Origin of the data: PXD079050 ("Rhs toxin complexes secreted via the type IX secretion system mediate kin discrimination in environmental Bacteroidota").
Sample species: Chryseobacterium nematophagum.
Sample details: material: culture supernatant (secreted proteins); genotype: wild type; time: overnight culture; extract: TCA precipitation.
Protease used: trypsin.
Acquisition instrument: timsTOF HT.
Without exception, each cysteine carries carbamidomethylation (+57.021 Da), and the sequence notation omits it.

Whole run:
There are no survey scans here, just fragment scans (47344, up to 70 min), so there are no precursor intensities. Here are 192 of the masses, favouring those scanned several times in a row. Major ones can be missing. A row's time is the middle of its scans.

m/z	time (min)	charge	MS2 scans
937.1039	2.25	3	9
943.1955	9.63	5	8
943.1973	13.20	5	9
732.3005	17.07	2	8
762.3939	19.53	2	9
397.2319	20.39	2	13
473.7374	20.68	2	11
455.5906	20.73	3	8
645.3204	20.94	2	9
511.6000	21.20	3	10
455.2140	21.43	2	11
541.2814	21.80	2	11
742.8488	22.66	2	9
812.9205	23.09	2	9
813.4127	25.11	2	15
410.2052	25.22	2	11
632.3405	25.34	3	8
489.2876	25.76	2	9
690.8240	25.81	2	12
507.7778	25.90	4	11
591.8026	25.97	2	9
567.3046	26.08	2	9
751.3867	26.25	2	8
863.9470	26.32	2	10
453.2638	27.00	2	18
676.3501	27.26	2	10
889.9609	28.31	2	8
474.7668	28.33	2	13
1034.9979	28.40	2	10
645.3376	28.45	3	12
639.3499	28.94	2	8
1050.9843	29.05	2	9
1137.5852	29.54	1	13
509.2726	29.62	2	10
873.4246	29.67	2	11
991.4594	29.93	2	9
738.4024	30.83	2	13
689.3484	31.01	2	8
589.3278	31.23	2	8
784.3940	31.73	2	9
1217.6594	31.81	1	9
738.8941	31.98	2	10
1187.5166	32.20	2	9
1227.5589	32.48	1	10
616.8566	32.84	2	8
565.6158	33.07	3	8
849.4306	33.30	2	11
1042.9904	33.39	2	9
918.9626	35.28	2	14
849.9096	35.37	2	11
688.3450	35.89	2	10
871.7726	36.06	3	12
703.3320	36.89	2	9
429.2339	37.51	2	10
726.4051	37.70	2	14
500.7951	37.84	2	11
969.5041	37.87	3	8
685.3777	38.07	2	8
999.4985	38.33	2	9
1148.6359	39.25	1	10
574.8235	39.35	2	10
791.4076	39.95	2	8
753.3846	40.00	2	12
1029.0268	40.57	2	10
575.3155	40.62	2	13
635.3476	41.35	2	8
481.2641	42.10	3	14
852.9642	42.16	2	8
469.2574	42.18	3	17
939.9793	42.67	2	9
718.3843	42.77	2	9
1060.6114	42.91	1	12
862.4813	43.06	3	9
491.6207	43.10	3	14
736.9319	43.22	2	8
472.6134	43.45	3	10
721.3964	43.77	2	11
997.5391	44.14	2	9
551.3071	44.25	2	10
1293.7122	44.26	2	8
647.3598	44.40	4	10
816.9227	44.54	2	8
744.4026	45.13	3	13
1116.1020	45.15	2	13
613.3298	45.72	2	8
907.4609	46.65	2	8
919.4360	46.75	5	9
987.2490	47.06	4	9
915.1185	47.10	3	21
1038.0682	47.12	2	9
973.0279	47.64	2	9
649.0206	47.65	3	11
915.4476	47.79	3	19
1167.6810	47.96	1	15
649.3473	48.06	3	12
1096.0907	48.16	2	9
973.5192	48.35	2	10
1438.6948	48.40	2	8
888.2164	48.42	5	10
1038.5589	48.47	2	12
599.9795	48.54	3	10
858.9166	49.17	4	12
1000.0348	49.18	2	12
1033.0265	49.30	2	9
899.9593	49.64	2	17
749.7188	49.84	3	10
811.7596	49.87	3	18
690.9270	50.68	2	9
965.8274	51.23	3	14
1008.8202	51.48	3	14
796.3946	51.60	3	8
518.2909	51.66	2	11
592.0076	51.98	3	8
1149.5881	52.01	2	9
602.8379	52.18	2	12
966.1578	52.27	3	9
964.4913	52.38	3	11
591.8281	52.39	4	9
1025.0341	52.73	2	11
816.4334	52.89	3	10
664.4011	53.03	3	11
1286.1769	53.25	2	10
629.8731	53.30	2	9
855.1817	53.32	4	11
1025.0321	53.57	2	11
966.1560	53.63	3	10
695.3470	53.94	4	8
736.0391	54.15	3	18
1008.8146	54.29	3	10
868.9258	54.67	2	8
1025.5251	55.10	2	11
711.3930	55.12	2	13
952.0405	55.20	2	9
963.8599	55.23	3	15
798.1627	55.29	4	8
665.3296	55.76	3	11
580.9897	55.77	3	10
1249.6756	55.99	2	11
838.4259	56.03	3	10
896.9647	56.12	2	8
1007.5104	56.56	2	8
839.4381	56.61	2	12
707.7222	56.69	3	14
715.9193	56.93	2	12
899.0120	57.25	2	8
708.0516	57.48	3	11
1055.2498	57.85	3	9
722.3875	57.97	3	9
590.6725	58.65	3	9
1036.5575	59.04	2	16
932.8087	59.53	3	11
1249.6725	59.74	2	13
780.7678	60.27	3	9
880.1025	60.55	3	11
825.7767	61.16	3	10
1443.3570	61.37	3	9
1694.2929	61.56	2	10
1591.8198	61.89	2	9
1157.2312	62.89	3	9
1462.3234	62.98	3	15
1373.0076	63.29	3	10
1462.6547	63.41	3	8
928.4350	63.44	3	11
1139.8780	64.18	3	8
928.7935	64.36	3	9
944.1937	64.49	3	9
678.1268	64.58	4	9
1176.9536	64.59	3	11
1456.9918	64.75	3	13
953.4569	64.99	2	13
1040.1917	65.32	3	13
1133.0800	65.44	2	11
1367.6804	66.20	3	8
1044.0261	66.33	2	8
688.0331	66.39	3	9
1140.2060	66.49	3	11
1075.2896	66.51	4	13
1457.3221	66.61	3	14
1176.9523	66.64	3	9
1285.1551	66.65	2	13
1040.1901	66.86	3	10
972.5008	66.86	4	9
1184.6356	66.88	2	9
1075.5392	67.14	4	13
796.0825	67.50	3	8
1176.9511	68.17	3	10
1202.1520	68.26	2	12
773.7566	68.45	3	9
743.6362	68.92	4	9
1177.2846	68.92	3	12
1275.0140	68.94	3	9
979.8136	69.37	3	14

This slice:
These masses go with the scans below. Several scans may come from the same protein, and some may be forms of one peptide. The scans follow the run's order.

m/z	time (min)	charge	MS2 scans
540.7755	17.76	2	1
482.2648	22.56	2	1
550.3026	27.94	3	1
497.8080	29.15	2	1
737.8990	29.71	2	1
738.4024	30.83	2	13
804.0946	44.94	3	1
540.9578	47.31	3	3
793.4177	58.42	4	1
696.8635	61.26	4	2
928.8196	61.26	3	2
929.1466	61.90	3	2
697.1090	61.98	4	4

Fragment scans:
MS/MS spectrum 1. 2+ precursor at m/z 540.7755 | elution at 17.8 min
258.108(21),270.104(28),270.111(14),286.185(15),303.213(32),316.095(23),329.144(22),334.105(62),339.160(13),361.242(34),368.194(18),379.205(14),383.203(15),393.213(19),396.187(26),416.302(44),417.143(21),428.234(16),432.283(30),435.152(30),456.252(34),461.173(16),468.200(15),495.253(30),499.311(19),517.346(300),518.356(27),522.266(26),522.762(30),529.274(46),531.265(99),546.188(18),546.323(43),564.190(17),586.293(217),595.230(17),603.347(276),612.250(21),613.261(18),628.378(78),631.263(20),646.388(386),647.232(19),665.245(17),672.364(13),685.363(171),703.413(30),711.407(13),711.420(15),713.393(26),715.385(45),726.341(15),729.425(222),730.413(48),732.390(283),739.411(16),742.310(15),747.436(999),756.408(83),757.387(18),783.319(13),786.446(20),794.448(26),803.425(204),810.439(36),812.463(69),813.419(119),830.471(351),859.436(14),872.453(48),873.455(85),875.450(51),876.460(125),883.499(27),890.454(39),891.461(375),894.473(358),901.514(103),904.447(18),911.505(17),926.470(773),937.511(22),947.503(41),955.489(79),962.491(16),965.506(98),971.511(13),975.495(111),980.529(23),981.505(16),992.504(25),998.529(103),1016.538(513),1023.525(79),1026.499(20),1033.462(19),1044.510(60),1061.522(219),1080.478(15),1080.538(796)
ID: DAM[Oxidation]TETLKR 99%
Protein: Isocitrate dehydrogenase [NADP] (D1632_09180, A0A3M7LB53)
Peak identities: y2 at 303.213; y3 at 416.302; y4 at 517.346; y5 at 646.388; y6 at 747.436; y7 at 894.473; y8 at 965.506; b3 at 334.105; b4 at 435.152; b5 at 564.190; b6 at 665.245; y2-NH3 at 286.185; y5-H2O at 628.378; y6-H2O at 729.425; y6-NH3 at 730.413; y7-CH4SO at 830.471; y7-H2O at 876.460; y8-CH4SO at 901.514; y8-H2O at 947.503; b3-CH4SO at 270.111; b3-H2O at 316.095; b4-H2O at 417.143; b5-H2O at 546.188; b6-H2O at 647.232; parent at 1080.538
Looks chimeric with: STSAEGNATIK, charge 2, m/z 539.77; its peaks: y3 at 361.242; y4 at 432.283; y5 at 546.323; y6 at 603.347; y7 at 732.390; y8 at 803.425; y9 at 890.454

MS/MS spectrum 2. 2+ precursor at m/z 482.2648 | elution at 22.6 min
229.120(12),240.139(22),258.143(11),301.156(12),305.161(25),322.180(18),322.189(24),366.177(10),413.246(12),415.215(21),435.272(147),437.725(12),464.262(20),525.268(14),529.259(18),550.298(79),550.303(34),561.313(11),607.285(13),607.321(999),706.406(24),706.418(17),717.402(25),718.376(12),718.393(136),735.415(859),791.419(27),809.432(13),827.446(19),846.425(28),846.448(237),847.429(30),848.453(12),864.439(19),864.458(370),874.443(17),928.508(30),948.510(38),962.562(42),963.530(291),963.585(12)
ID: VEKGDIFR 99%
Protein: Isocitrate dehydrogenase [NADP] (D1632_09180, A0A3M7LB53)
Peak identities: y2 at 322.189; y3 at 435.272; y4 at 550.298; y5 at 607.321; y6 at 735.415; y7 at 864.458; b2 at 229.120; b5 at 529.259; y2-NH3 at 305.161; y6-H2O at 717.402; y6-NH3 at 718.393; y7-H2O at 846.448; y7-NH3 at 847.429; parent at 963.530; EK internal at 258.143

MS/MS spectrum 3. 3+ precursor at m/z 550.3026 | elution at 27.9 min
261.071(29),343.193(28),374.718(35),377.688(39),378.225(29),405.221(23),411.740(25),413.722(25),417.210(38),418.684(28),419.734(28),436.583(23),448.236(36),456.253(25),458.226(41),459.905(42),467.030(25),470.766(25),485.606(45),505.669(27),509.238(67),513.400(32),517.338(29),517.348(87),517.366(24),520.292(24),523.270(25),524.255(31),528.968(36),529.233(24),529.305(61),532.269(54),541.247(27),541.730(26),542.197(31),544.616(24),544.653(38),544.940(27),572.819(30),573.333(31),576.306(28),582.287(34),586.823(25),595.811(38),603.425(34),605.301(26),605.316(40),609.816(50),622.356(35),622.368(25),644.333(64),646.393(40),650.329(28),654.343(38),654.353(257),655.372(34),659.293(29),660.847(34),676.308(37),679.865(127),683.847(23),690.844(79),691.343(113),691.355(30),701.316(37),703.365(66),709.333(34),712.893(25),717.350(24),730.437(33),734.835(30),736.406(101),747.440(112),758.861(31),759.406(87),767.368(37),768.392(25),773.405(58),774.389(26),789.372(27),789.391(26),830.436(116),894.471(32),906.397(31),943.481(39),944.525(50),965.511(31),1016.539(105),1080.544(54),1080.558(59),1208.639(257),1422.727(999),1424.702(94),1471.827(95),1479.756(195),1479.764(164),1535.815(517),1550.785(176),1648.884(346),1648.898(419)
Against scan 1, this peptide measures about 568.35 Da heavier. Recurring here: scan 1's y4, y5, y6, y7 and y8.
ID: ILDVKDAM[Oxidation]TETLKR 99%
Protein: Isocitrate dehydrogenase [NADP] (D1632_09180, A0A3M7LB53)
Peak identities: y4 at 517.348; y5 at 646.393; y6 at 747.440; y7 at 894.471; y8 at 965.511; y9 at 1080.544; y10 at 1208.639; y11++ at 654.353; y12 at 1422.727; y13 at 1535.815; b7++ at 378.225; y9-CH4SO at 1016.539; y9-NH3++ at 532.269; y10-H2O++ at 595.811; y11-CH4SO++ at 622.356; y12-NH3++ at 703.365; y13-CH4SO at 1471.827; y13-H2O++ at 759.406; parent at 1648.898; DVKD internal at 458.226

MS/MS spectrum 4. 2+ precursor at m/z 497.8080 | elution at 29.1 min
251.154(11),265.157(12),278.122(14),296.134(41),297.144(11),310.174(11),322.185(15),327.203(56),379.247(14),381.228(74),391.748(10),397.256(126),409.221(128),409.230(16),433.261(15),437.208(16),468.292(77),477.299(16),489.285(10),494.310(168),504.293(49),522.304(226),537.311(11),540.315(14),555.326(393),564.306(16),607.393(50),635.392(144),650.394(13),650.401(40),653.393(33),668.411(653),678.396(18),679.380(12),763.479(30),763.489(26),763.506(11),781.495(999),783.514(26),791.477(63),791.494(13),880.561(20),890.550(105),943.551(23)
ID: NVLLSAHLK 99%
Protein: Isocitrate dehydrogenase [NADP] (D1632_09180, A0A3M7LB53)
Peak identities: y3 at 397.256; y4 at 468.292; y5 at 555.326; y6 at 668.411; y7 at 781.495; y8 at 880.561; b3 at 327.203; y3-H2O at 379.247; y5-H2O at 537.311; y6-H2O at 650.401; y7-H2O at 763.479; b3-NH3 at 310.174; SAH internal at 296.134; AHL internal at 322.185; LSAH internal at 409.221

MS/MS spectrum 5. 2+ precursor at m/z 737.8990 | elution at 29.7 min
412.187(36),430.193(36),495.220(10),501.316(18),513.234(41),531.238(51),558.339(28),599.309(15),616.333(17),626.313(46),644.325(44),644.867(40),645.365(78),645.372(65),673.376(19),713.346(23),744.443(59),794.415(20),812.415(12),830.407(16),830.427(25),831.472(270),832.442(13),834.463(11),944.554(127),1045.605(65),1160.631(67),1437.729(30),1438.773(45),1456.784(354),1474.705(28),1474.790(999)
ID: EGKDTISVSGNVLR 99%
Protein: Isocitrate dehydrogenase [NADP] (D1632_09180, A0A3M7LB53)
Peak identities: y4 at 501.316; y5 at 558.339; y6 at 645.365; y7 at 744.443; y8 at 831.472; y9 at 944.554; y10 at 1045.605; y11 at 1160.631; y12++ at 644.867; y13++ at 673.376; b4 at 430.193; b5 at 531.238; b6 at 644.325; b8 at 830.427; b4-H2O at 412.187; b5-H2O at 513.234; b6-H2O at 626.313; b7-H2O at 713.346; b8-H2O at 812.415; a6 at 616.333; parent at 1474.790

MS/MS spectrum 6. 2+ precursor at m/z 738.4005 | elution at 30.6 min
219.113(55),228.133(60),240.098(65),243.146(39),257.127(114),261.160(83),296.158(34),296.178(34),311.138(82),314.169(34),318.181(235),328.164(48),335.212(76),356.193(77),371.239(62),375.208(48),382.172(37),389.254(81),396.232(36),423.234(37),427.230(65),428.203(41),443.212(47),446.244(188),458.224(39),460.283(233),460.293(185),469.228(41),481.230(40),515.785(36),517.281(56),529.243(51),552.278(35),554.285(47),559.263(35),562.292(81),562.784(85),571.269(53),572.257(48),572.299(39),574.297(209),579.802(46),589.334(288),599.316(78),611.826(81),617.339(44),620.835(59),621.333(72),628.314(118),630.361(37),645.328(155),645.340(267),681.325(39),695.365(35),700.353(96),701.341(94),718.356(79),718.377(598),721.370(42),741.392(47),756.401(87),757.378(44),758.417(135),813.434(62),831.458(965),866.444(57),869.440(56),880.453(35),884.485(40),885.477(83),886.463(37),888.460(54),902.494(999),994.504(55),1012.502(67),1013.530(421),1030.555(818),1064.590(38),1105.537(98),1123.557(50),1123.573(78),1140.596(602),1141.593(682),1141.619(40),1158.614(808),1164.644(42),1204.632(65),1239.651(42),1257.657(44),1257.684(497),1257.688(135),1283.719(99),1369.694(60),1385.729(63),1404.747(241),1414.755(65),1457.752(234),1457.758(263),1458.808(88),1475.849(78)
ID: AFVQQAIEEAKNK 99%
Protein: Isocitrate dehydrogenase [NADP] (D1632_09180, A0A3M7LB53)
Peak identities: y2 at 261.160; y3 at 389.254; y4 at 460.293; y5 at 589.334; y6 at 718.377; y7 at 831.458; y8 at 902.494; y9 at 1030.555; y9++ at 515.785; y10 at 1158.614; y10++ at 579.802; y11 at 1257.684; y12 at 1404.747; b2 at 219.113; b3 at 318.181; b4 at 446.244; b5 at 574.297; b6 at 645.340; b7 at 758.417; y2-H2O at 243.146; y3-H2O at 371.239; y5-NH3 at 572.299; y6-H2O at 700.353; y6-NH3 at 701.341; y7-H2O at 813.434; y8-H2O at 884.485; y8-NH3 at 885.477; y9-NH3 at 1013.530; y10-H2O at 1140.596; y10-NH3 at 1141.593; y11-H2O at 1239.651; y11-NH3++ at 620.835; b6-NH3 at 628.314; b7-NH3 at 741.392; b8-H2O at 869.440; b11-H2O++ at 599.316; a6 at 617.339; VQ internal at 228.133; QQ internal at 257.127; AIE internal at 314.169; QQA internal at 328.164; VQQ internal at 356.193; VQQA internal at 427.230; AIEE internal at 443.212; EEAK internal at 458.224; y11-NH3++ M+1 at 621.333

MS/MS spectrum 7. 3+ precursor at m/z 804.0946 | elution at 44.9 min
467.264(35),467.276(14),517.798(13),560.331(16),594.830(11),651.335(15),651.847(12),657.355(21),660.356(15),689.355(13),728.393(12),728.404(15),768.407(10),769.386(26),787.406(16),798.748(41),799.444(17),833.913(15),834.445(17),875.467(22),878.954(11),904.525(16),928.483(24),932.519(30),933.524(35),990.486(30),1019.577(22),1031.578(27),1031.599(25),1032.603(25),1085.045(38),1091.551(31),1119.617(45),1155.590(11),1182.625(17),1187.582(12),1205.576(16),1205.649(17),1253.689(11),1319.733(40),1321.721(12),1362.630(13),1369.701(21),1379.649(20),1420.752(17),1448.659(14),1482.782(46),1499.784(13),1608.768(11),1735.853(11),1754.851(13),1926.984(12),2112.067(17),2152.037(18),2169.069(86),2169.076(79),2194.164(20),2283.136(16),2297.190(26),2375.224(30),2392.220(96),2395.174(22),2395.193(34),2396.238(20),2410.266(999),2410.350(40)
ID: IKGNAQ[Deamidated]EAEIKADIETALANGPR 55%; or IKGN[Deamidated]AQEAEIKADIETALANGPR 10%
Protein: Isocitrate dehydrogenase [NADP] (D1632_09180, A0A3M7LB53), if the peptide is right
Peak identities for the first candidate: y8 at 799.444; y9 at 928.483; y18 at 1926.984; y20 at 2112.067; y21 at 2169.076; y21++ at 1085.045; y22 at 2297.190; b13 at 1369.701; b14 at 1482.782; y21-NH3 at 2152.037; b5-NH3 at 467.264; parent at 2410.266

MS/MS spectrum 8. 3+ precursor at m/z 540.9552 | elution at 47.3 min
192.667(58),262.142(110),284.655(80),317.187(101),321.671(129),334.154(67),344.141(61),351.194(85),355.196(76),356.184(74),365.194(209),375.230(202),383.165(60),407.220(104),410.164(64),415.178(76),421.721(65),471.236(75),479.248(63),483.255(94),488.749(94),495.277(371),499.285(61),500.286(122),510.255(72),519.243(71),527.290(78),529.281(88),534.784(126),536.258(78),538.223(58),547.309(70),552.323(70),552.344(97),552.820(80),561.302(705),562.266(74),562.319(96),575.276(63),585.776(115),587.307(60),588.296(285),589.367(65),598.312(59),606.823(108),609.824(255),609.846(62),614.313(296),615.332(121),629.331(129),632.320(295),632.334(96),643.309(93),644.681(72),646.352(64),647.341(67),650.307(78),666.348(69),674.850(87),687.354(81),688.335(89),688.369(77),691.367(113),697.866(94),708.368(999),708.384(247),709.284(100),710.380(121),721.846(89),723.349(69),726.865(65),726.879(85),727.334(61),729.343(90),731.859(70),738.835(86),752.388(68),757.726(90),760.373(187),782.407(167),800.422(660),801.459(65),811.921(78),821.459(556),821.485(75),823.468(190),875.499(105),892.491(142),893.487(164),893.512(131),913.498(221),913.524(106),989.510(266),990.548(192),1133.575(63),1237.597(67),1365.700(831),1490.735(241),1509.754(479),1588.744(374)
ID: SKLSDTPAIFWLDK 99%
Protein: Isocitrate dehydrogenase [NADP] (D1632_09180, A0A3M7LB53)
Peak identities: y2 at 262.142; y3 at 375.230; y4 at 561.302; y5 at 708.368; y6 at 821.459; y7 at 892.491; y8++ at 495.277; b6 at 632.320; b7++ at 365.194; b8 at 800.422; b9 at 913.498; b6-H2O at 614.313; b7-H2O++ at 356.184; b8-H2O at 782.407; FWLD internal at 562.266; PAIFW internal at 615.332

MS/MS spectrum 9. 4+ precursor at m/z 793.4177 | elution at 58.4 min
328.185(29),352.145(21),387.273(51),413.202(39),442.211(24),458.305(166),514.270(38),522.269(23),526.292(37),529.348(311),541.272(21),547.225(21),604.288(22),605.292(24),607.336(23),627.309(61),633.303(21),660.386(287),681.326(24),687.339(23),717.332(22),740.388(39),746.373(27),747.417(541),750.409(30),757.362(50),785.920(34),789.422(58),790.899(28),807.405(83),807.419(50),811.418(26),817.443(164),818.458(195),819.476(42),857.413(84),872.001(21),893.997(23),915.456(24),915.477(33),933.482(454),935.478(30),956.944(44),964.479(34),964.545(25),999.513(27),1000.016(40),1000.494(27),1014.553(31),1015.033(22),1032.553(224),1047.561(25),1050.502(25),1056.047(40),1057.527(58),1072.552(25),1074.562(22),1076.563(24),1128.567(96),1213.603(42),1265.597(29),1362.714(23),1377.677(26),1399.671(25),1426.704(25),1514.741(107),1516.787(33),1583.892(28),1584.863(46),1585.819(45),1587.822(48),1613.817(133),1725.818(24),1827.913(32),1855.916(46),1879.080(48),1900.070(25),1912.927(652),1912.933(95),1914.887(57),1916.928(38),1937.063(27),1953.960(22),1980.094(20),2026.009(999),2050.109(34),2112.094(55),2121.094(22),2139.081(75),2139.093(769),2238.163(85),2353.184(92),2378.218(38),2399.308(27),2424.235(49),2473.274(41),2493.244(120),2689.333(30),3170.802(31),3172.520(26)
ID: VAMVNSDKGITNFHVPSDIIVDASMAALVR 99%
Protein: Isocitrate dehydrogenase [NADP] (D1632_09180, A0A3M7LB53)
Peak identities: y3 at 387.273; y4 at 458.305; y5 at 529.348; y6 at 660.386; y7 at 747.417; y8 at 818.458; y9 at 933.482; y10 at 1032.553; b7 at 717.332; b13 at 1377.677; b14 at 1514.741; b15 at 1613.817; b15++ at 807.405; b18 at 1912.927; b19 at 2026.009; b20 at 2139.093; b21 at 2238.163; b22 at 2353.184; b23 at 2424.235; b29+++ at 999.513; y9-H2O at 915.477; y10-H2O at 1014.553; b12-NH3 at 1213.603; b20-H2O at 2121.094; b24-H2O at 2493.244; parent++ at 1585.819; IVD internal at 328.185; PSDI internal at 413.202; PSDII internal at 526.292

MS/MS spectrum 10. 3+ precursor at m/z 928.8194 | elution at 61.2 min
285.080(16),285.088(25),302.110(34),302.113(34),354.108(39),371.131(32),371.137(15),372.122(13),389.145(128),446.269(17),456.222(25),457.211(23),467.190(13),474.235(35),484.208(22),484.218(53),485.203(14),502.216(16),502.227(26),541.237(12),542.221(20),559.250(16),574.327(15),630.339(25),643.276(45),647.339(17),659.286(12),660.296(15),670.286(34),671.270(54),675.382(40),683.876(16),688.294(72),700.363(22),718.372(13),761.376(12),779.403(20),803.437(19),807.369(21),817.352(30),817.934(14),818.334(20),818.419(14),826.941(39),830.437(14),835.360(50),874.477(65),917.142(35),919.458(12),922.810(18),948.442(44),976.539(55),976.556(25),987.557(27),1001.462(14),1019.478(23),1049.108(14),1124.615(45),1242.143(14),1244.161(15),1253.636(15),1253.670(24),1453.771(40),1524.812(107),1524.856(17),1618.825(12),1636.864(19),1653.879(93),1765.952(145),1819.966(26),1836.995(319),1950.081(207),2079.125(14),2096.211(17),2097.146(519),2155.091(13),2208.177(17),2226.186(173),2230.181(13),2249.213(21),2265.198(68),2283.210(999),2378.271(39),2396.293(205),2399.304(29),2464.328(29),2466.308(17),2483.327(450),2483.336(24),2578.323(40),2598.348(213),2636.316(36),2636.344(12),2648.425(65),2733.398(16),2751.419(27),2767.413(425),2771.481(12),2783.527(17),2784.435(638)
ID: WDSLGEFLALQASLEHLAQTQGNKK 99%
Protein: Isocitrate dehydrogenase [NADP] (D1632_09180, A0A3M7LB53)
Peak identities: y4 at 446.269; y5 at 574.327; y6 at 675.382; y7 at 803.437; y8 at 874.477; y9 at 987.557; y10 at 1124.615; y11 at 1253.670; y12++ at 683.876; y13 at 1453.771; y14 at 1524.812; y15++ at 826.941; y16 at 1765.952; y17 at 1836.995; y18 at 1950.081; y19 at 2097.146; y20 at 2226.186; y21 at 2283.210; y22 at 2396.293; y23 at 2483.327; y24 at 2598.348; b2 at 302.113; b3 at 389.145; b4 at 502.227; b5 at 559.250; b6 at 688.294; b7 at 835.360; b8 at 948.442; b9 at 1019.478; y15-H2O++ at 817.934; y15-NH3++ at 818.419; y17-NH3 at 1819.966; y19-H2O at 2079.125; y20-H2O at 2208.177; y21-H2O at 2265.198; y22-H2O at 2378.271; y23-NH3 at 2466.308; b3-H2O at 371.137; b4-H2O at 484.218; b5-H2O at 541.237; b6-H2O at 670.286; b7-H2O at 817.352; a4 at 474.235; a6 at 660.296; a7 at 807.369; parent-H2O+++ at 922.810; parent at 2784.435

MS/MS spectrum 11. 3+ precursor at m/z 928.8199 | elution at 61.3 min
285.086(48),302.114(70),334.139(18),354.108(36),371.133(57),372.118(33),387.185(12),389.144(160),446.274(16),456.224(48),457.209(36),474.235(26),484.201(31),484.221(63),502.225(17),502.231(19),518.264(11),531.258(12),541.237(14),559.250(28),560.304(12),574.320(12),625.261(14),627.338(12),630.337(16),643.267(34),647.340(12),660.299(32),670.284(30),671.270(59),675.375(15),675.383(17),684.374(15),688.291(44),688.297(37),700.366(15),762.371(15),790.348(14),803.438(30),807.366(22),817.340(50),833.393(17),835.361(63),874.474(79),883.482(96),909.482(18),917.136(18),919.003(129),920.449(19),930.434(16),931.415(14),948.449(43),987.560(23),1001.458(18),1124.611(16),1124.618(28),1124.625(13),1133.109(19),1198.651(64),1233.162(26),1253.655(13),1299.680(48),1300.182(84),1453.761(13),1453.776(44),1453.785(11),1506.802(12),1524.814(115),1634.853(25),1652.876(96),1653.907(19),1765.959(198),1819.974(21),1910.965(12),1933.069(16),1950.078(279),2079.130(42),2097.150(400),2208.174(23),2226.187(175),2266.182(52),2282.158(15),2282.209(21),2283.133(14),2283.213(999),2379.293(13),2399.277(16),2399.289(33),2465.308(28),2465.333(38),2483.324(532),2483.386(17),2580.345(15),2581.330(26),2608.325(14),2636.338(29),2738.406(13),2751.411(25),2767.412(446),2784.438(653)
Same precursor as scan 10 and at about the same time. Recurring here: scan 10's y13, y14, y16, y18, y19, y20, y21 and y23.
ID: WDSLGEFLALQASLEHLAQTQGNKK 99%
Protein: Isocitrate dehydrogenase [NADP] (D1632_09180, A0A3M7LB53)
Peak identities: y4 at 446.274; y6 at 675.375; y7 at 803.438; y8 at 874.474; y9 at 987.560; y10 at 1124.618; y11 at 1253.655; y11++ at 627.338; y13 at 1453.776; y14 at 1524.814; y15 at 1652.876; y16 at 1765.959; y16++ at 883.482; y17++ at 919.003; y18 at 1950.078; y19 at 2097.150; y20 at 2226.187; y21 at 2283.213; y22++ at 1198.651; y23 at 2483.324; y24++ at 1299.680; b2 at 302.114; b3 at 389.144; b4 at 502.231; b5 at 559.250; b6 at 688.291; b7 at 835.361; b8 at 948.449; b17 at 1910.965; y14-H2O at 1506.802; y15-H2O at 1634.853; y17-NH3 at 1819.974; y19-H2O at 2079.130; y20-H2O at 2208.174; y21-NH3 at 2266.182; y21-H2O++ at 1133.109; y23-H2O at 2465.308; y23-H2O++ at 1233.162; y24-H2O at 2580.345; y24-NH3 at 2581.330; b3-H2O at 371.133; b4-H2O at 484.221; b5-H2O at 541.237; b6-H2O at 670.284; b8-H2O at 930.434; a4 at 474.235; a5 at 531.258; a6 at 660.299; a7 at 807.366; a8 at 920.449; parent at 2784.438; GEF internal at 334.139; SLGE internal at 387.185; y24++ M+1 at 1300.182

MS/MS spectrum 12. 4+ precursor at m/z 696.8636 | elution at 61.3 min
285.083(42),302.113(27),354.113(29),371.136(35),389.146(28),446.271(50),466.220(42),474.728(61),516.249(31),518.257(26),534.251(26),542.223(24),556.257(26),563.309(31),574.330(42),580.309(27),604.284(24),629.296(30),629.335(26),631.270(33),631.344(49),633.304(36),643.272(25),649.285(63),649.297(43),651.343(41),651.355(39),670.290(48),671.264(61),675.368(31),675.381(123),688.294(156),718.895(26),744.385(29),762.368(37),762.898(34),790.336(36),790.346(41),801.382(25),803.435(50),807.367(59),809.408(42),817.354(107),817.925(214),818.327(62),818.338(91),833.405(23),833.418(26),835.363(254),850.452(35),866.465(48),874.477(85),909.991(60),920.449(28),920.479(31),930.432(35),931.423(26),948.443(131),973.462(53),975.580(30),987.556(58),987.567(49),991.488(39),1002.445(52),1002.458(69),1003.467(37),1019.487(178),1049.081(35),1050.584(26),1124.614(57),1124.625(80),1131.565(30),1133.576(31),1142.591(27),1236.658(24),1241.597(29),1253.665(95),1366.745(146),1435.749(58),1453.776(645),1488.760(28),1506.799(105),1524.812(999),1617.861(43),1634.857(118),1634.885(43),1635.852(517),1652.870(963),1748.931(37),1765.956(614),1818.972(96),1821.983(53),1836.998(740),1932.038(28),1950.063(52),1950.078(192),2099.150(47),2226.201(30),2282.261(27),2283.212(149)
Same neutral mass as scan 10, at another charge and at about the same time. The peaks in common include that scan's y11, y13, y14, y16, y17, y18, y20 and y21.
ID: WDSLGEFLALQASLEHLAQTQGNKK 99%
Protein: Isocitrate dehydrogenase [NADP] (D1632_09180, A0A3M7LB53)
Peak identities: y4 at 446.271; y5 at 574.330; y6 at 675.381; y7 at 803.435; y8 at 874.477; y9 at 987.556; y10 at 1124.614; y11 at 1253.665; y12 at 1366.745; y13 at 1453.776; y14 at 1524.812; y14++ at 762.898; y15 at 1652.870; y16 at 1765.956; y17 at 1836.998; y18 at 1950.078; y19++ at 1049.081; y20 at 2226.201; y21 at 2283.212; b2 at 302.113; b3 at 389.146; b6 at 688.294; b7 at 835.363; b8 at 948.443; b9 at 1019.487; y12-NH3++ at 675.368; y13-H2O at 1435.749; y14-H2O at 1506.799; y15-H2O at 1634.857; y15-NH3 at 1635.852; y15-H2O++ at 817.925; y16-NH3 at 1748.931; y17-H2O at 1818.972; y17-H2O++ at 909.991; y18-H2O at 1932.038; b3-H2O at 371.136; b6-H2O at 670.290; b7-H2O at 817.354; b8-H2O at 930.432; a7 at 807.367; a8 at 920.449; a9 at 991.488

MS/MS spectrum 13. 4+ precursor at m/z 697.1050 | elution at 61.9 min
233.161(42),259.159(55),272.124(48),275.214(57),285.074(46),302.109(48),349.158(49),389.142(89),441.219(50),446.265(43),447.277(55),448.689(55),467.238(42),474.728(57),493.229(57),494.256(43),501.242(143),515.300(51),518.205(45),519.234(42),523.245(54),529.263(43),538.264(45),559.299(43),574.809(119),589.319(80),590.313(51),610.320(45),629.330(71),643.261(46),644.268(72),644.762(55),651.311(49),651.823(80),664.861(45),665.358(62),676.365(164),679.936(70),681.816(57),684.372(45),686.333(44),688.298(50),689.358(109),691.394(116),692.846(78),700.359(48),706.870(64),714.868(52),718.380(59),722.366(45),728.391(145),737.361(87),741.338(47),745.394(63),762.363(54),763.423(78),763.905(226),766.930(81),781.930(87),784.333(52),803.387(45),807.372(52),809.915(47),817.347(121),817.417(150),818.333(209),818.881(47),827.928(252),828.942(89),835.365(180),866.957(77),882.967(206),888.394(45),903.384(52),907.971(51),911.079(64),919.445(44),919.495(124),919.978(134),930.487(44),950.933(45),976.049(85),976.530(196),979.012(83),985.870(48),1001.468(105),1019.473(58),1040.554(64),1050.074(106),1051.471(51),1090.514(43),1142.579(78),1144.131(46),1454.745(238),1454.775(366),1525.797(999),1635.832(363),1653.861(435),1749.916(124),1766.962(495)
Compared with scan 11, the neutral mass is about 0.95 Da heavier. Shared peaks include that scan's b2, b3, b6, b7 and y4. Shifted by that mass, divided by the ion's charge: scan 11's y13 to 1454.745, y14 to 1525.797, y15 to 1653.861, y17++ to 919.495.
ID: WDSLGEFLALQASLEHLAQTQ[Deamidated]GNKK 70%; or WDSLGEFLALQASLEHLAQTQGN[Deamidated]KK 20%
Protein: Isocitrate dehydrogenase [NADP] (D1632_09180, A0A3M7LB53)
Peak identities for the first candidate: y4 at 446.265; y6 at 676.365; y12++ at 684.372; y13 at 1454.745; y14 at 1525.797; y15 at 1653.861; y16 at 1766.962; y17++ at 919.495; y18++ at 976.049; y21++ at 1142.579; b2 at 302.109; b3 at 389.142; b6 at 688.298; b7 at 835.365; b9 at 1019.473; y15-H2O at 1635.832; y16-NH3 at 1749.916; y19-H2O++ at 1040.554; b7-H2O at 817.347; b9-H2O at 1001.468; a7 at 807.372; parent-NH3++++ at 692.846

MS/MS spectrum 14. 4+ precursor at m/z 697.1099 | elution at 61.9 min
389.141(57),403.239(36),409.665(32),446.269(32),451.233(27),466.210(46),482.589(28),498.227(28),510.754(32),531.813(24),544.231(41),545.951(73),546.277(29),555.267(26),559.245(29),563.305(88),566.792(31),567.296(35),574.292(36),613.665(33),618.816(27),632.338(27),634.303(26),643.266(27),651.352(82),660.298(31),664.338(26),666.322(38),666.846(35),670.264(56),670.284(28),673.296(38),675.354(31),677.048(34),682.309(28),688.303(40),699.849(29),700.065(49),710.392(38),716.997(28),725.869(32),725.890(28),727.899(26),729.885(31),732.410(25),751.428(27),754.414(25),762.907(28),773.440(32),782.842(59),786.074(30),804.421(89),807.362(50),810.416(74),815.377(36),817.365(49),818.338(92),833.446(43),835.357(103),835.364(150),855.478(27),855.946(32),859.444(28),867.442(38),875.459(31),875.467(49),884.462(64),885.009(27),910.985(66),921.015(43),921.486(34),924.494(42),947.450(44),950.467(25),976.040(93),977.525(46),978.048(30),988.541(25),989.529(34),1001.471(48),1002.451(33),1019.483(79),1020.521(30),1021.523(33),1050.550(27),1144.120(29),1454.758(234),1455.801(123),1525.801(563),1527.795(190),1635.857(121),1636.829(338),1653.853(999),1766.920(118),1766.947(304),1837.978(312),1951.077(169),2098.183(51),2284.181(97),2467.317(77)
Relative to scan 11, this peptide measures about 0.97 Da heavier. Recurring here: scan 11's b3, b5, b6, b7 and y4. Moved by the same mass: that scan's y7 to 804.421, y8 to 875.459, y9 to 988.541, y13 to 1454.758, y14 to 1525.801.
ID: WDSLGEFLALQASLEHLAQ[Deamidated]TQGNKK 50%; or WDSLGEFLALQASLEHLAQTQ[Deamidated]GNKK 45%
Protein: Isocitrate dehydrogenase [NADP] (D1632_09180, A0A3M7LB53)
Peak identities for the first candidate: y4 at 446.269; y7 at 804.421; y8 at 875.459; y9 at 988.541; y10++ at 563.305; y13 at 1454.758; y14 at 1525.801; y15 at 1653.853; y16 at 1766.947; y17 at 1837.978; y18 at 1951.077; y18++ at 976.040; y21 at 2284.181; b3 at 389.141; b5 at 559.245; b6 at 688.303; b7 at 835.364; b9 at 1019.483; y11-H2O++ at 618.816; y12-H2O++ at 675.354; y15-H2O at 1635.857; y15-NH3 at 1636.829; y17-NH3++ at 910.985; y23-NH3 at 2467.317; b6-H2O at 670.284; b9-H2O at 1001.471; a6 at 660.298; EHLA internal at 451.233

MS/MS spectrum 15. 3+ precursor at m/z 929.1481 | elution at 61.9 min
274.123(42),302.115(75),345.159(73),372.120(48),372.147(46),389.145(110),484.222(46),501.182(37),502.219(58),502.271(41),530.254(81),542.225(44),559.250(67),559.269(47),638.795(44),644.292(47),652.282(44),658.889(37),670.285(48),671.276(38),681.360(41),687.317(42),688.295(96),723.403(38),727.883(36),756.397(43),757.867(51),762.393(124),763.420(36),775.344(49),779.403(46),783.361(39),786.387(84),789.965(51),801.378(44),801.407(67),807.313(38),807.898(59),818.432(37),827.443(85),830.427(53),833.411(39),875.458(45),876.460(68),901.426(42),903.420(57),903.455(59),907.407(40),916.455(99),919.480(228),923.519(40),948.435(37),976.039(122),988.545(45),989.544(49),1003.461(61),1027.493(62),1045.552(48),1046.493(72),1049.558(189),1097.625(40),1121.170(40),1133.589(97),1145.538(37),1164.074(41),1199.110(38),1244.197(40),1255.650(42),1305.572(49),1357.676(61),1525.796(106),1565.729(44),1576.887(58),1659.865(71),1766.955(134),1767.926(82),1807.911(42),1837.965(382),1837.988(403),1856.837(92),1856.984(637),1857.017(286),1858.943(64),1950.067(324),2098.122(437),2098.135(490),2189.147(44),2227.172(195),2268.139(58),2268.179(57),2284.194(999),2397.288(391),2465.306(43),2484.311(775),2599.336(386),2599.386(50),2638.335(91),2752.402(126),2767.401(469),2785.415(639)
ID: WDSLGEFLALQASLEHLAQ[Deamidated]TQGNKK 45%; or WDSLGEFLALQASLEHLAQTQ[Deamidated]GNKK 35%; or WDSLGEFLALQASLEHLAQTQGN[Deamidated]KK 15%
Protein: Isocitrate dehydrogenase [NADP] (D1632_09180, A0A3M7LB53)
Peak identities for the first candidate: y8 at 875.458; y9 at 988.545; y13++ at 727.883; y14 at 1525.796; y15++ at 827.443; y16 at 1766.955; y17 at 1837.988; y17++ at 919.480; y18++ at 976.039; y19 at 2098.135; y19++ at 1049.558; y20 at 2227.172; y21 at 2284.194; y22 at 2397.288; y23 at 2484.311; y24 at 2599.336; b2 at 302.115; b3 at 389.145; b5 at 559.250; b6 at 688.295; b8 at 948.435; y15-H2O++ at 818.432; y21-H2O++ at 1133.589; b4-H2O at 484.222; b6-H2O at 670.285; a2 at 274.123; parent at 2785.415; y9 M+1 at 989.544

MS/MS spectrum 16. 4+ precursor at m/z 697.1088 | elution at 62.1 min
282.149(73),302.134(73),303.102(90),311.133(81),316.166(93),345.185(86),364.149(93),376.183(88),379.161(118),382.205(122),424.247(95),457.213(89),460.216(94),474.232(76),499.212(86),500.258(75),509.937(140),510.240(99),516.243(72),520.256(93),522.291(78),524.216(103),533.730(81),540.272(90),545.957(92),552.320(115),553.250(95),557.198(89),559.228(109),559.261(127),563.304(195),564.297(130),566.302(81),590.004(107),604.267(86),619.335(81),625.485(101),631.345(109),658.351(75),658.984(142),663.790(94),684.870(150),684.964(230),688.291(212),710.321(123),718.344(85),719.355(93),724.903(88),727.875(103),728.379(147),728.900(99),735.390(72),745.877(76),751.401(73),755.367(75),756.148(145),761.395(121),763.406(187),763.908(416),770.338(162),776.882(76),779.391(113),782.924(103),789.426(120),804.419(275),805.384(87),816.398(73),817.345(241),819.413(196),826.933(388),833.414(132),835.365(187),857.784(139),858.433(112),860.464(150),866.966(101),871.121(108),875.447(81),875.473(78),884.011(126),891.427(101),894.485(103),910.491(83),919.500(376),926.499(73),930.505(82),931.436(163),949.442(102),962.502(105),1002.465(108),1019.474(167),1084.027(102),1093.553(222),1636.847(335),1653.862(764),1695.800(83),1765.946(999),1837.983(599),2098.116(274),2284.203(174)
ID: WDSLGEFLALQASLEHLAQTQ[Deamidated]GNKK 40%; or WDSLGEFLALQASLEHLAQTQGN[Deamidated]KK 25%; or WDSLGEFLALQASLEHLAQ[Deamidated]TQGNKK 25%
Protein: Isocitrate dehydrogenase [NADP] (D1632_09180, A0A3M7LB53)
Peak identities for the first candidate: y7 at 804.419; y8 at 875.447; y10++ at 563.304; y13++ at 727.875; y14++ at 763.406; y15 at 1653.862; y17 at 1837.983; y17++ at 919.500; y19 at 2098.116; y21 at 2284.203; b5 at 559.261; b6 at 688.291; b7 at 835.365; b9 at 1019.474; y6-H2O at 658.351; y8-NH3 at 858.433; y15-NH3 at 1636.847; y16-NH3++ at 875.473; y17-H2O++ at 910.491; b7-H2O at 817.345; y13++ M+1 at 728.379

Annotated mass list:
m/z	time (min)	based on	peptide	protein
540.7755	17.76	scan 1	DAM[Oxidation]TETLKR	Isocitrate dehydrogenase [NADP] (A0A3M7LB53)
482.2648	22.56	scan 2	VEKGDIFR	Isocitrate dehydrogenase [NADP] (A0A3M7LB53)
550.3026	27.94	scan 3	ILDVKDAM[Oxidation]TETLKR	Isocitrate dehydrogenase [NADP] (A0A3M7LB53)
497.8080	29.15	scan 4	NVLLSAHLK	Isocitrate dehydrogenase [NADP] (A0A3M7LB53)
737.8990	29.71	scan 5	EGKDTISVSGNVLR	Isocitrate dehydrogenase [NADP] (A0A3M7LB53)
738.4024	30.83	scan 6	AFVQQAIEEAKNK	Isocitrate dehydrogenase [NADP] (A0A3M7LB53)
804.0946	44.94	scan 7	IKGNAQ[Deamidated]EAEIKADIETALANGPR (uncertain)	Isocitrate dehydrogenase [NADP] (A0A3M7LB53), if the peptide is right
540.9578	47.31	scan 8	SKLSDTPAIFWLDK	Isocitrate dehydrogenase [NADP] (A0A3M7LB53)
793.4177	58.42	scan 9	VAMVNSDKGITNFHVPSDIIVDASMAALVR	Isocitrate dehydrogenase [NADP] (A0A3M7LB53)
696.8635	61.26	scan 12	WDSLGEFLALQASLEHLAQTQGNKK	Isocitrate dehydrogenase [NADP] (A0A3M7LB53)
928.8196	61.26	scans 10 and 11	WDSLGEFLALQASLEHLAQTQGNKK	Isocitrate dehydrogenase [NADP] (A0A3M7LB53)
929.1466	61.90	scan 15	WDSLGEFLALQASLEHLAQ[Deamidated]TQGNKK (site uncertain)	Isocitrate dehydrogenase [NADP] (A0A3M7LB53)
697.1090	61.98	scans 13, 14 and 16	WDSLGEFLALQASLEHLAQTQ[Deamidated]GNKK (site uncertain)	Isocitrate dehydrogenase [NADP] (A0A3M7LB53)

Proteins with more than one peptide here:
- Scans 1, 2, 3, 4, 5, 6, 8, 9, 10, 11, 12, 13, 14, 15 and 16: 9 peptides of Isocitrate dehydrogenase [NADP] (D1632_09180, A0A3M7LB53). These scans cover residues 235-256, 328-357, 449-456, 476-489, 517-530, 533-546 and 600-624 of its 739 residues. Scan 7 may belong here too.